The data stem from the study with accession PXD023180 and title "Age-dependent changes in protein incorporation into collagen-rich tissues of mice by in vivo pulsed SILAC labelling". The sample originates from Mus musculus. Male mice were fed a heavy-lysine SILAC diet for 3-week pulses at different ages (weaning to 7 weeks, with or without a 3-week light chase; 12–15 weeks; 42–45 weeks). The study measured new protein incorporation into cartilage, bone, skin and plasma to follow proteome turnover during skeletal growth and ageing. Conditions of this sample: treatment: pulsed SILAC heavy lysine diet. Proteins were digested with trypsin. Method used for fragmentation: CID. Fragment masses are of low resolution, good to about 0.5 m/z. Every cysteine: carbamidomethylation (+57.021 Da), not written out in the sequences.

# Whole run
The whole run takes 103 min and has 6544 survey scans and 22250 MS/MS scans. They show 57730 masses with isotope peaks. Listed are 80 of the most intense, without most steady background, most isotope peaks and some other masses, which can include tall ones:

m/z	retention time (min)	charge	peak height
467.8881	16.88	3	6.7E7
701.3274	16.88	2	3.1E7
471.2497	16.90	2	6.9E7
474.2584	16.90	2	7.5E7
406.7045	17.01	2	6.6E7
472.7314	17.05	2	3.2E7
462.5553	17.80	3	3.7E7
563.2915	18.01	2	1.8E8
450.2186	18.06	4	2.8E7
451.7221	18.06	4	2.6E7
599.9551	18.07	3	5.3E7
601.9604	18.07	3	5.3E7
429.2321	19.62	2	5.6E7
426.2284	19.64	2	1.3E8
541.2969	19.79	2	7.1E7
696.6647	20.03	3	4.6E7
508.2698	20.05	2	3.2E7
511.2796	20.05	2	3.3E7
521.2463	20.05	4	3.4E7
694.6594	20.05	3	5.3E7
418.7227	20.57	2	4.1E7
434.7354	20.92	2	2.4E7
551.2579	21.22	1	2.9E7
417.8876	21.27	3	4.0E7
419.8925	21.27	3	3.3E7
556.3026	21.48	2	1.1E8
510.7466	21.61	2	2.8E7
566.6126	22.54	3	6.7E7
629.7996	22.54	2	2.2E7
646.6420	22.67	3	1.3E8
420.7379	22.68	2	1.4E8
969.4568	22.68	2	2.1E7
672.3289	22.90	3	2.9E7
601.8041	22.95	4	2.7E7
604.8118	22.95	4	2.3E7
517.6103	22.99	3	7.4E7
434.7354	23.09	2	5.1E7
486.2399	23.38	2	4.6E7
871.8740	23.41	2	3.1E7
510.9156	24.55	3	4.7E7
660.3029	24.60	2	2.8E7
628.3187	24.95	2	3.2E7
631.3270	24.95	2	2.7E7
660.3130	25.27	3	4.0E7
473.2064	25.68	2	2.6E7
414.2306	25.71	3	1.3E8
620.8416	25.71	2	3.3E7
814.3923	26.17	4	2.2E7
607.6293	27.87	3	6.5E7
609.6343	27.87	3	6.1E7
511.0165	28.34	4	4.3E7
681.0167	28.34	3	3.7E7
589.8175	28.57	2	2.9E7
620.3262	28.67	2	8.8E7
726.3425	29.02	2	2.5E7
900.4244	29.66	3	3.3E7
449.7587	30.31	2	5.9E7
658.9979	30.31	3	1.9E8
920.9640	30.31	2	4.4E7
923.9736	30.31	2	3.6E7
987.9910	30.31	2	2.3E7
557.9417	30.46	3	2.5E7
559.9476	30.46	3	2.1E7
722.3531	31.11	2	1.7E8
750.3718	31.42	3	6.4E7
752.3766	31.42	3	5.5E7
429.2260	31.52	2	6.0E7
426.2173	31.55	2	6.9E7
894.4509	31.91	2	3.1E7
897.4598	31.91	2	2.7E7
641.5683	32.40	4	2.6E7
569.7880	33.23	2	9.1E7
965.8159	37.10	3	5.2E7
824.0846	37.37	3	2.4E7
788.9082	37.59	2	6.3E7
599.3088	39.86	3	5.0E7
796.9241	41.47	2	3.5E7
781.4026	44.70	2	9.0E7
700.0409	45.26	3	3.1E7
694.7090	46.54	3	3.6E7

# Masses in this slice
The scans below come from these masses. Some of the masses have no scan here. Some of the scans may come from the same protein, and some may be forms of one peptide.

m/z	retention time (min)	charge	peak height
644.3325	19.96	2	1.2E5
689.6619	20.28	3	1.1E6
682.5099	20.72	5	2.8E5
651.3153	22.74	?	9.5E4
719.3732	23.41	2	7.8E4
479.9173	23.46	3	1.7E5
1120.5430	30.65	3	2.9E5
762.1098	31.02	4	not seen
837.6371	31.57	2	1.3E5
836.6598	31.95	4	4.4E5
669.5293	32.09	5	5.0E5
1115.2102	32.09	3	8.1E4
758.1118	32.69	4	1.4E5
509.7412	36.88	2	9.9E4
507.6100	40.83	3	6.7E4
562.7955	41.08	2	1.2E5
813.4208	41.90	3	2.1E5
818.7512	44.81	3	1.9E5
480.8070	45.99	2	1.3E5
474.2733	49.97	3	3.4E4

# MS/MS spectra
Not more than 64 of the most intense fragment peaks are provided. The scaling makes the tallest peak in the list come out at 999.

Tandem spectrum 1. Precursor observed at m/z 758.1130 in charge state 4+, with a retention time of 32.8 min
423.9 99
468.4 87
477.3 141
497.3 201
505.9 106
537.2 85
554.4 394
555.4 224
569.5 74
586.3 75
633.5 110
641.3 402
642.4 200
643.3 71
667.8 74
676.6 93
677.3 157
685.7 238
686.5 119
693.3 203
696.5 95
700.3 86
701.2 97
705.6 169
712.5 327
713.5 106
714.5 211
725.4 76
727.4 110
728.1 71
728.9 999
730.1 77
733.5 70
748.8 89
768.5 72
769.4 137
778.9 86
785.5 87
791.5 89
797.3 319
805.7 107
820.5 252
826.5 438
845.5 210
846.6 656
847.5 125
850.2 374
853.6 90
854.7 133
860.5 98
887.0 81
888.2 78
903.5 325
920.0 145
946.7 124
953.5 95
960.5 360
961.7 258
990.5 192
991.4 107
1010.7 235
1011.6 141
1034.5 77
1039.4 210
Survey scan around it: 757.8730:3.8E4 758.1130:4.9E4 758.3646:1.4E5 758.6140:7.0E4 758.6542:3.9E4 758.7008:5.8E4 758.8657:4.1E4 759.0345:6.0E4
Assigned peaks:
ion	m/z
b27+++	826.5
y7	641.3
y6	554.4
y8	712.5
b17++ or b26+++	797.3
y12 or b21++	1010.7
y5	497.3
y21++	920.0
y11++	477.3
y9	769.4
b20++	946.7
y12++	505.9
y8 M+1	713.5
y11	953.5
b18++	853.6
y18++	791.5
Sequence: GHRGFSGLQGPPGSP(ox)GSP(ox)GEQGPSGASGPAGPR [0.40]; else GHRGFSGLQGPP(ox)GSPGSP(ox)GEQGPSGASGPAGPR [0.20]; else GHRGFSGLQGPP(ox)GSP(ox)GSPGEQGPSGASGPAGPR [0.05]
The peaks do not settle the modification site.

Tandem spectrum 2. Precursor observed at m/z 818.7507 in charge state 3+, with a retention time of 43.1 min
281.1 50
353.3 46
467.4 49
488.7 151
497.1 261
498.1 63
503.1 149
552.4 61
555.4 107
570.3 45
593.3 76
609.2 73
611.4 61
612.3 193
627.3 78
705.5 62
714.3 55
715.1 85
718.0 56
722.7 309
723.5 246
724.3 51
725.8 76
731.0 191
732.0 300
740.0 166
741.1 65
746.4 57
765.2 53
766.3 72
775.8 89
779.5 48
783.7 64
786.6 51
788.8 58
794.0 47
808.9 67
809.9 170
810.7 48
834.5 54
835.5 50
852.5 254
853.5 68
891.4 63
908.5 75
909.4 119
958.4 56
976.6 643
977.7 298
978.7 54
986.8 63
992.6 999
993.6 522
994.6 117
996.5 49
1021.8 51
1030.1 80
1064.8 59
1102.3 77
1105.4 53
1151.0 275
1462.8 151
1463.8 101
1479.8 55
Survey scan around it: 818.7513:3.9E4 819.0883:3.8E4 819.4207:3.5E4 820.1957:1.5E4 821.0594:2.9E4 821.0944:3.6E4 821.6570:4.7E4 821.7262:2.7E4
Assigned peaks:
ion	m/z
y10	976.6
y10 M+1	977.7
y25++	1151.0
y6	612.3
b17-H2O++	731.0
b17++	740.0
y10++	488.7
b11	909.4
y5	555.4
y22++	1030.1
y24++	1102.3
b8-H2O	593.3
b11-H2O	891.4
b8	611.4
b6	467.4
a12	996.5
Sequence: GPPGSAGSP(ox)GKDGLNGLPGPIGPP(ox)GP(ox)R [0.25]; else GPPGSAGSP(ox)GKDGLNGLPGPIGP(ox)P(ox)GPR [0.25]; else GPPGSAGSPGKDGLNGLP(ox)GPIGPP(ox)GP(ox)R [0.10]; else GPPGSAGSPGKDGLNGLP(ox)GPIGP(ox)P(ox)GPR [0.10]
The peaks do not settle the modification site.

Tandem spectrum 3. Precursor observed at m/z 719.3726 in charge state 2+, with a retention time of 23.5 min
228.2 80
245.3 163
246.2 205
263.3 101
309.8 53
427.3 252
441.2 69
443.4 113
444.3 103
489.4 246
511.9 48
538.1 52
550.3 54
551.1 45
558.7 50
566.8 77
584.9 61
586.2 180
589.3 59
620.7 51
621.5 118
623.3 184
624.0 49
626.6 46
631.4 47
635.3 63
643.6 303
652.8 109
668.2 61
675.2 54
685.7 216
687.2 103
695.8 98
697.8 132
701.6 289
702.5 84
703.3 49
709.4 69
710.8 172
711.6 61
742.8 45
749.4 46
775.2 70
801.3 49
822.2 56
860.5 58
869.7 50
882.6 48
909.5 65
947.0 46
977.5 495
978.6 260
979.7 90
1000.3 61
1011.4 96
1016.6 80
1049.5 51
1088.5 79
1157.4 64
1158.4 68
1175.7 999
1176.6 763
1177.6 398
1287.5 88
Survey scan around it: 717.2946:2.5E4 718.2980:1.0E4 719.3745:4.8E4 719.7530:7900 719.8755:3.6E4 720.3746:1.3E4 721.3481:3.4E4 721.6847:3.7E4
Assigned peaks:
ion	m/z
y11	1175.7
y11 M+1	1176.6
y9	977.5
b12++ or y12-H2O++	643.6
y9 M+1	978.6
y4	427.3
y9++	489.4
b2-NH3	246.2
y6	623.3
b2-H2O	245.3
b4-H2O	443.4
y12++	652.8
b2	263.3
b9	1011.4
Sequence: K(+6)QPTPCPPVGCGK(+6) [0.99]

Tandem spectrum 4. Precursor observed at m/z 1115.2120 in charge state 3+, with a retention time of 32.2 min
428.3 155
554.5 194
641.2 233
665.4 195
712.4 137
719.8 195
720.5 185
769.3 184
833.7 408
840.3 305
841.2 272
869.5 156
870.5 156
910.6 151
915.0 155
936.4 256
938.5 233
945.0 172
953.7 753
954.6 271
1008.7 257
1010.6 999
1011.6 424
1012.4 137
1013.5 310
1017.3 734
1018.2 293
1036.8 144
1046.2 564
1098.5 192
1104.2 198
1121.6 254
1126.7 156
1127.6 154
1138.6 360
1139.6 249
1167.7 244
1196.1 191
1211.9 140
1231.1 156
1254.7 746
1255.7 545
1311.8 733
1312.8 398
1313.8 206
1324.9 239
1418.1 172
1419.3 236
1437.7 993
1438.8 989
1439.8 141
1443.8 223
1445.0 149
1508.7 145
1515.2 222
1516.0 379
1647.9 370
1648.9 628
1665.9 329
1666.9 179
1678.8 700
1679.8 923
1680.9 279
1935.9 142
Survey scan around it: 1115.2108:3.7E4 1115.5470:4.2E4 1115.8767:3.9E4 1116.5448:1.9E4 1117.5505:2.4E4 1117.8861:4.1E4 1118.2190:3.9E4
Assigned peaks: none
Sequence: unidentified

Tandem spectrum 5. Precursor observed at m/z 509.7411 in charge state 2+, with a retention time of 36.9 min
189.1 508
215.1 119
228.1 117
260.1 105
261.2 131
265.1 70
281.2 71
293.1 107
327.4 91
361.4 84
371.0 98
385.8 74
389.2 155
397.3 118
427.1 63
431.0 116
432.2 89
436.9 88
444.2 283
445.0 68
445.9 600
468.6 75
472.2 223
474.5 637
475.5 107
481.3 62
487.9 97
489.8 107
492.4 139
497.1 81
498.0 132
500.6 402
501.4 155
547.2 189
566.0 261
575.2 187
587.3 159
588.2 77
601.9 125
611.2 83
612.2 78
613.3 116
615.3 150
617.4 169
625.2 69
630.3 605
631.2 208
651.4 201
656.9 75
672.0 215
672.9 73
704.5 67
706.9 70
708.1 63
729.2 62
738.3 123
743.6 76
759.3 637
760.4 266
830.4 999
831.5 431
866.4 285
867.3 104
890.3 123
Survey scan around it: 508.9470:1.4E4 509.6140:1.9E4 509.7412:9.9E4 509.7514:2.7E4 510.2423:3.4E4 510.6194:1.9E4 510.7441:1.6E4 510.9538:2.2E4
Assigned peaks:
ion	m/z
y7++	474.5
y5	759.3
y4	630.3
y6++	445.9
prec-H2O++	500.6
b7	866.4
y3	444.2
y5 M+1	760.4
y4 M+1	631.2
a5	547.2
b5	575.2
b4	389.2
y6	890.3
b6	738.3
y4-NH3	613.3
b3	260.1
b7 M+1	867.3
y2	281.2
y3 M+1	445.0
Sequence: AGMEWYQK(+6) [0.99]

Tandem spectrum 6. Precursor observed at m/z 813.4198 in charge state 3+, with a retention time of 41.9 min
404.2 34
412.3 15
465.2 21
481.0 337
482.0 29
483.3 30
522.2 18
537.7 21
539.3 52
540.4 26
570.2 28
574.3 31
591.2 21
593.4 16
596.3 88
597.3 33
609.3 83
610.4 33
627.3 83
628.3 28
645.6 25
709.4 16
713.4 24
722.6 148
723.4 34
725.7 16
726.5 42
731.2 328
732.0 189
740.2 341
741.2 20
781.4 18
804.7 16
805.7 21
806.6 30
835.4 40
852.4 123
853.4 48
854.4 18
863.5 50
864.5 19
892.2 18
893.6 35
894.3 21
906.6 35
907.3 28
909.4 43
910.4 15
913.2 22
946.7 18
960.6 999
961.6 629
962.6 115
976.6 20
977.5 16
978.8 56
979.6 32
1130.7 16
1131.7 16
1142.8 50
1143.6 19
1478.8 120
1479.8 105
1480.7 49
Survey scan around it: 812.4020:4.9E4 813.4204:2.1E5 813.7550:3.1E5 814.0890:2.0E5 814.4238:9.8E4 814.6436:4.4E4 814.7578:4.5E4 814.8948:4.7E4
Assigned peaks:
ion	m/z
y10	960.6
y10 M+1	961.6
b17++	740.2
y10++	481.0
b17-H2O++	731.2
b17	1478.8
b17 M+1	1479.8
y6	596.3
b8-H2O	609.3
b8	627.3
y21++	978.8
y5	539.3
y25++	1142.8
y9	863.5
b11	909.4
y19++	906.6
y6 M+1	597.3
b8-H2O M+1	610.4
y8	806.6
b6	483.3
b8 M+1	628.3
b21-H2O++	913.2
b6-H2O	465.2
y9 M+1	864.5
y12	1130.7
y7	709.4
b11 M+1	910.4
Sequence: GPP(ox)GSAGSPGKDGLNGLPGPIGPP(ox)GPR [0.60]

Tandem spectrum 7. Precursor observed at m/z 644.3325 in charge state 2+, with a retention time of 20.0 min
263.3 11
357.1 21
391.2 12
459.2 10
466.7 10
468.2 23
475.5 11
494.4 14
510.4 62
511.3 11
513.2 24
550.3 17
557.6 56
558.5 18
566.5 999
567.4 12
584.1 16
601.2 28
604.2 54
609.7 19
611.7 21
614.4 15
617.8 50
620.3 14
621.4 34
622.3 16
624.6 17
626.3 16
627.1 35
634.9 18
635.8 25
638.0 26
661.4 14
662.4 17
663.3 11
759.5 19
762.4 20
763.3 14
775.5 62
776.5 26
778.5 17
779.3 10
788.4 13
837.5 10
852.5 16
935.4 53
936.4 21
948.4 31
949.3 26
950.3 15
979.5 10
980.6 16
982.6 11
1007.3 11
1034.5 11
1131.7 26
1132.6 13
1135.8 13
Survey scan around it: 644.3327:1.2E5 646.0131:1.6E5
Assigned peaks:
ion	m/z
y9++	566.5
y6	775.5
y4	510.4
y7	935.4
y5-NH3	621.4
y6 M+1	776.5
y9	1131.7
b5	513.2
y7++	468.2
y7 M+1	936.4
y5-NH3 M+1	622.3
y9 M+1	1132.6
y4 M+1	511.3
Sequence: GVPVCHQTQQK(+6) [0.99]

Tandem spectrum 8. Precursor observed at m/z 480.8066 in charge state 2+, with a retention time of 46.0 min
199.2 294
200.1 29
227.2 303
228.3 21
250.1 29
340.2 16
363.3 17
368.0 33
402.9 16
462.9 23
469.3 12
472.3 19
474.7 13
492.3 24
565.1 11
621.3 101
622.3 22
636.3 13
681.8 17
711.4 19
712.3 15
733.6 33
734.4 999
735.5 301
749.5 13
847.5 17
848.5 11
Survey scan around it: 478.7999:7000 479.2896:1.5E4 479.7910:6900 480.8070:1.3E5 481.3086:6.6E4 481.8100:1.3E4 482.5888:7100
Assigned peaks:
ion	m/z
y6	734.4
b2	227.2
y6 M+1	735.5
a2	199.2
y5	621.3
y6++	368.0
y2	250.1
y4	492.3
y5 M+1	622.3
b6	711.4
y3	363.3
b4	469.3
Sequence: IIIEELPK(+6) [0.99]

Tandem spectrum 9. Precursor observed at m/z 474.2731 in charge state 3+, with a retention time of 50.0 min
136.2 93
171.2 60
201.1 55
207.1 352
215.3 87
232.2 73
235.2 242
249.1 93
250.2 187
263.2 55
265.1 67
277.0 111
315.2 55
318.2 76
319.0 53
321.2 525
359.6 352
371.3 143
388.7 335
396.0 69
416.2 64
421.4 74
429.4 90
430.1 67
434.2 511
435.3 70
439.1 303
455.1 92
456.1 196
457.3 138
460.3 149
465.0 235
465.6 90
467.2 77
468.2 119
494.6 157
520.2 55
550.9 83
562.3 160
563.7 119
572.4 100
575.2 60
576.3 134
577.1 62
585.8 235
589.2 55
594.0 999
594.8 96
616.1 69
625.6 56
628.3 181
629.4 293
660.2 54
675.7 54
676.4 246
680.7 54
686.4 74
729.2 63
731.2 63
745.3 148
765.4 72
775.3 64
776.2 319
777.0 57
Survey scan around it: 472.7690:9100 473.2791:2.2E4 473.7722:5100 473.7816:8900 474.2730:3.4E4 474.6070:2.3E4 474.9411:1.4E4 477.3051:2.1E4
Assigned peaks:
ion	m/z
y10++	594.0
y3	321.2
y4	434.2
a2	207.1
y6	676.4
b2	235.2
y2	250.2
y5	562.3
b8++	494.6
b6	745.3
b9++	550.9
y2-H2O	232.2
y4 M+1	435.3
y9++	520.2
Sequence: AYFHLLNQIAPK(+6) [0.99]

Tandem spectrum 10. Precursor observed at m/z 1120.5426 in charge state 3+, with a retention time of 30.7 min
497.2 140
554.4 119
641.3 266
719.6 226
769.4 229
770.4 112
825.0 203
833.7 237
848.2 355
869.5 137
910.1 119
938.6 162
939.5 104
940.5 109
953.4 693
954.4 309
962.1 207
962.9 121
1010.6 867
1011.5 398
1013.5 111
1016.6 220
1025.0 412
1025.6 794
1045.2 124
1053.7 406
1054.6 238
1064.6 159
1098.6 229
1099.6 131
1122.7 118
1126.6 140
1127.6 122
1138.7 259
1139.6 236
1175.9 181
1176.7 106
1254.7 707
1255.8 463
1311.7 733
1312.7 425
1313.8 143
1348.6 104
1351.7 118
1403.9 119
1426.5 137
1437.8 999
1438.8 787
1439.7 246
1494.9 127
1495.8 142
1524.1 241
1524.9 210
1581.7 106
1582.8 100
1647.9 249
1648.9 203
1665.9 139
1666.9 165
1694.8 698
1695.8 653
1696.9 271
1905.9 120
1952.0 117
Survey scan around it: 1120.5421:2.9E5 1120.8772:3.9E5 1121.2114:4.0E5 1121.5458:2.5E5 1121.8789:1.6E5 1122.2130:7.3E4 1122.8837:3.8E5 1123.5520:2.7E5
Assigned peaks: none
Sequence: none found

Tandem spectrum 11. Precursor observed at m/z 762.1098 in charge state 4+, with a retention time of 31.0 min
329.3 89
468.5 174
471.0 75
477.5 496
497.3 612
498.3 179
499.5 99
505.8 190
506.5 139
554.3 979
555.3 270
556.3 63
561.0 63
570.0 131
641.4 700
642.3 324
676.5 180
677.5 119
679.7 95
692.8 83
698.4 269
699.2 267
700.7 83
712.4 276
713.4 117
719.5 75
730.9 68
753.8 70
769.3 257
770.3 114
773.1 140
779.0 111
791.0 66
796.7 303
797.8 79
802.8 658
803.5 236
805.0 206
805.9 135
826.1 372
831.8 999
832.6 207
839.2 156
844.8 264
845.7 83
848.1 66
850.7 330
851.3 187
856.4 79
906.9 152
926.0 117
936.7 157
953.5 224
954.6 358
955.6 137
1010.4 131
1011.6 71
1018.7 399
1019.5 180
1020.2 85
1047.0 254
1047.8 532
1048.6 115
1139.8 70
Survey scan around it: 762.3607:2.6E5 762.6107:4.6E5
Assigned peaks:
ion	m/z
y6	554.3
y7	641.4
b26+++	802.8
y5	497.3
y11++	477.5
b21++	1018.7
b20++	954.6
b28+++	850.7
y8	712.4
y9	769.3
b22++	1047.0
y11	953.5
b17++	805.0
y12++	505.8
b14++	676.5
y5 M+1	498.3
y12	1010.4
y8 M+1	713.4
y9 M+1	770.3
b25+++	779.0
y3	329.3
y10	856.4
b9++	471.0
y16++	719.5
y12 M+1	1011.6
b23+++	730.9
y19++	848.1
Sequence: GHRGFSGLQGPP(ox)GSP(ox)GSP(ox)GEQGPSGASGPAGPR [0.70]

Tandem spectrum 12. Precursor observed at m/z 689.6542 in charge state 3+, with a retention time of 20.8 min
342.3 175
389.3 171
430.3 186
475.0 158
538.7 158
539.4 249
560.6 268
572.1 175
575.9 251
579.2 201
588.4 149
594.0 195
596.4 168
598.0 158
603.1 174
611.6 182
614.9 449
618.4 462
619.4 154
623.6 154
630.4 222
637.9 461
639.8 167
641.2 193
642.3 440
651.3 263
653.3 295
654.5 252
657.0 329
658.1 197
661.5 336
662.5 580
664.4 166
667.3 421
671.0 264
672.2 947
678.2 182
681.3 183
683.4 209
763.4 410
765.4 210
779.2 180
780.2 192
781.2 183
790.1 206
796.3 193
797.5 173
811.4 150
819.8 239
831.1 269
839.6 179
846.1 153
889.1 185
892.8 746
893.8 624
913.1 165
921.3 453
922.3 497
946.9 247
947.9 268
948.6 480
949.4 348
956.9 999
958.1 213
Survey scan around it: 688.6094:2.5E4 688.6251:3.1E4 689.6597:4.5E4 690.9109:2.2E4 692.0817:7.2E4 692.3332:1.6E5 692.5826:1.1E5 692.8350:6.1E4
Assigned peaks:
ion	m/z
y19++	956.9
y17++	892.8
y9	948.6
y18++	921.3
y18+++	614.9
y9 M+1	949.4
y6	661.5
b14++	653.3
b12++	560.6
b20++	946.9
y15++	780.2
y11++	596.4
y10++	538.7
Sequence: GPAGPQ(deam)GPRGDKGETGEQGDR [0.35]; else GPAGPQGPRGDKGETGEQ(deam)GDR [0.35]; else GPAGPQGPR(cit)GDKGETGEQGDR [0.10]
The peaks do not settle the modification site.

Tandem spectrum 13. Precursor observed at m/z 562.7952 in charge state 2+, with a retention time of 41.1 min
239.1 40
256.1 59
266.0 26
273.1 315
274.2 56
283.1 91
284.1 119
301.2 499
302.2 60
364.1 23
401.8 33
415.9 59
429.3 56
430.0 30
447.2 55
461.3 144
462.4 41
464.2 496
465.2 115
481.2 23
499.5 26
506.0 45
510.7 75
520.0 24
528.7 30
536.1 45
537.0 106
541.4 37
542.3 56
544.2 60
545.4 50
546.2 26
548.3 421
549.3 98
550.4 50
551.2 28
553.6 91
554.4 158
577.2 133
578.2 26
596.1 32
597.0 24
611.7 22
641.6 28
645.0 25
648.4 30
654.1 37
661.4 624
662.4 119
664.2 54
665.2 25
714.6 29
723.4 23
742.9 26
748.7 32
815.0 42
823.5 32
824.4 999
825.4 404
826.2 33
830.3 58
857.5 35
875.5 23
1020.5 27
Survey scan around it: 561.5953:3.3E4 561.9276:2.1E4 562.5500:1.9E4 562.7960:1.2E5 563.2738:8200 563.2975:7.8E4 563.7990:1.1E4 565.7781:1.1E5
Assigned peaks:
ion	m/z
y7	824.4
y6	661.4
b2	301.2
b3	464.2
y5	548.3
y7 M+1	825.4
a2	273.1
y4	461.3
b4	577.2
y6 M+1	662.4
b2-NH3	284.1
b3 M+1	465.2
y5 M+1	549.3
b2-H2O	283.1
prec-H2O++	553.6
b3-NH3	447.2
y4 M+1	462.4
b7-H2O	857.5
b4 M+1	578.2
y3	364.1
b7	875.5
Sequence: NWYISPNPK(+6) [0.99]

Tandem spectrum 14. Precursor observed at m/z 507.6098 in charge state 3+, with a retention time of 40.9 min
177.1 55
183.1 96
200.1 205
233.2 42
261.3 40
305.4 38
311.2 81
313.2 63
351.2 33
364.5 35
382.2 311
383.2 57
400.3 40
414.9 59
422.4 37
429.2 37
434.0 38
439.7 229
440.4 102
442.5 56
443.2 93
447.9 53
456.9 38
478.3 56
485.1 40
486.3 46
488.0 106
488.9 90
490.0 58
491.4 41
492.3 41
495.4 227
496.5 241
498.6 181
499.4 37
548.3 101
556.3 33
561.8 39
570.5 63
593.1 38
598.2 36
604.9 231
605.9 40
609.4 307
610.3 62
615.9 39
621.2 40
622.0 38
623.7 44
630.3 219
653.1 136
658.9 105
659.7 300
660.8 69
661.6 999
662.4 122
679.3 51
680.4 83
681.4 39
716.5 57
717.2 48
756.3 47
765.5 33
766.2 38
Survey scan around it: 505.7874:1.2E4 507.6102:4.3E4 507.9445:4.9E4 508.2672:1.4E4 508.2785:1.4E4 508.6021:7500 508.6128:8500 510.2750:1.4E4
Assigned peaks:
ion	m/z
y12++	661.6
y4	382.2
y6	609.4
y11++	604.9
y5	495.4
b2	200.1
y10++	548.3
b2-NH3	183.1
y3	311.2
b3	313.2
y6 M+1	610.3
b7	765.5
Sequence: AQIIHDSFNLASAK(+6) [0.99]

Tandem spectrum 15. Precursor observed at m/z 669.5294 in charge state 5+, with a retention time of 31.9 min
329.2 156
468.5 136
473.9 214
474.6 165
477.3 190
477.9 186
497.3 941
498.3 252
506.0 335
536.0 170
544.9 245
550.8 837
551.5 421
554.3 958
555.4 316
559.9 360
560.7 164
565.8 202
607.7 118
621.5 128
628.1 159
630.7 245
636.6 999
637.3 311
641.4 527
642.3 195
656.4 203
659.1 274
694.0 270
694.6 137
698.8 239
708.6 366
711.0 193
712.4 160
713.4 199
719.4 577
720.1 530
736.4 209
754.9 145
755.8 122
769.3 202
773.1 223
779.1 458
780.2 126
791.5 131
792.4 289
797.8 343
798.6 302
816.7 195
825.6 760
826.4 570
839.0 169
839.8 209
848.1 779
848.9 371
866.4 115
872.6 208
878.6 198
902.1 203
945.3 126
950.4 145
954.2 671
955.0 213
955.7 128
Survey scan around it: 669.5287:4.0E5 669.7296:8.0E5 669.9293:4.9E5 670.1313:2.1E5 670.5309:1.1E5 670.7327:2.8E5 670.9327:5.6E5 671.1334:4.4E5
Assigned peaks:
ion	m/z
b20+++	636.6
y6	554.3
y5	497.3
y19++	848.1
b17++	825.6
b20++	954.2
y16++	719.4
y7	641.4
b24+++	779.1
y12++	506.0
y6 M+1	555.4
y5 M+1	498.3
y9	769.3
y7 M+1	642.3
y8	712.4
y3	329.2
y18++	791.5
Sequence: GIKGHRGFSGLQGPP(ox)GSP(ox)GSP(ox)GEQGPSGASGPAGPR [0.30]

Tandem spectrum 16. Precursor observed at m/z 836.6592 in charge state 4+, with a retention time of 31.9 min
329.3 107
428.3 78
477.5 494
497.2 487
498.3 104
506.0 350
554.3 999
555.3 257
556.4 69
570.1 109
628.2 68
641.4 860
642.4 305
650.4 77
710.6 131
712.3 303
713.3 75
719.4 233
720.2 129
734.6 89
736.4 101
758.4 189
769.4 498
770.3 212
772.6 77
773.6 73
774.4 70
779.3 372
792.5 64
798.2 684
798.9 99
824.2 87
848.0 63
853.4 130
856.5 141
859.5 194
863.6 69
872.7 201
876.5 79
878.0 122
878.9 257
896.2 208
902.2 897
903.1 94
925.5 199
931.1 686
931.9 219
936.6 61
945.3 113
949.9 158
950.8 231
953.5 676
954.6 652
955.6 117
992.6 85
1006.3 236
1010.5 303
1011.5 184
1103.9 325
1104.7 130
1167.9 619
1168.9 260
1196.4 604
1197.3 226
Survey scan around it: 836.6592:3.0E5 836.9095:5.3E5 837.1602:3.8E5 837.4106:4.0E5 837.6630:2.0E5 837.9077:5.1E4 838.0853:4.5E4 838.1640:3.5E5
Assigned peaks:
ion	m/z
y6	554.3
y7	641.4
b30+++	931.1
y11	953.5
b24++	1167.9
b25++	1196.4
y9	769.4
y11++	477.5
y5	497.2
y12++	506.0
b23++	1103.9
y7 M+1	642.4
y12	1010.5
y8	712.3
y6 M+1	555.3
y16++	719.4
y9 M+1	770.3
y12 M+1	1011.5
b31+++	949.9
y10	856.5
b8	853.4
y13++	570.1
y3	329.3
y5 M+1	498.3
y8 M+1	713.3
y19++	848.0
y11-NH3	936.6
Sequence: GIKGHRGFSGLQGPP(ox)GSP(ox)GSP(ox)GEQGPSGASGPAGPR [0.35]

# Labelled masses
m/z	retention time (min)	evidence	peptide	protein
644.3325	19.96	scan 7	GVPVCHQTQQK(+6)	Loricrin
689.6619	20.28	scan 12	GPAGPQ(deam)GPRGDKGETGEQGDR (only a guess)	Col1a1, if the peptide is right
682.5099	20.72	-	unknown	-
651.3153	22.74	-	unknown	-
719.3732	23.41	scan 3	K(+6)QPTPCPPVGCGK(+6)	Loricrin
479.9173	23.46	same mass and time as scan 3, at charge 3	K(+6)QPTPCPPVGCGK(+6)	Loricrin
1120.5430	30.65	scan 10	unknown	-
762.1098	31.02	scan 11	GHRGFSGLQGPP(ox)GSP(ox)GSP(ox)GEQGPSGASGPAGPR (uncertain)	Col1a1, if the peptide is right
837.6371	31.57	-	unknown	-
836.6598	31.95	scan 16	GIKGHRGFSGLQGPP(ox)GSP(ox)GSP(ox)GEQGPSGASGPAGPR (only a guess)	Col1a1, if the peptide is right
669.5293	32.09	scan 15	GIKGHRGFSGLQGPP(ox)GSP(ox)GSP(ox)GEQGPSGASGPAGPR (only a guess)	Col1a1, if the peptide is right
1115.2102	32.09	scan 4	unknown	-
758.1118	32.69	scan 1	GHRGFSGLQGPPGSP(ox)GSP(ox)GEQGPSGASGPAGPR (only a guess)	Col1a1, if the peptide is right
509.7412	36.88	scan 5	AGMEWYQK(+6)	Dpt
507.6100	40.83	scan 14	AQIIHDSFNLASAK(+6)	Anpep
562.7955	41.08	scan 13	NWYISPNPK(+6)	Col1a1
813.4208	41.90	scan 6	GPP(ox)GSAGSPGKDGLNGLPGPIGPP(ox)GPR (uncertain)	Col1a1, if the peptide is right
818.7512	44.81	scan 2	GPPGSAGSP(ox)GKDGLNGLPGPIGPP(ox)GP(ox)R (only a guess)	Col1a1, if the peptide is right
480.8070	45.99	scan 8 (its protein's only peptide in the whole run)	IIIEELPK(+6)	Cthrc1 (rests on one peptide)
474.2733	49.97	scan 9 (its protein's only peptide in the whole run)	AYFHLLNQIAPK(+6)	Pls3 (or a close relative) (rests on one peptide)

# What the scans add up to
- Scans 3 and 7: 2 peptides of Loricrin (Loricrin, P18165). These scans cover residues 6-18 and 468-478 of its 486 residues.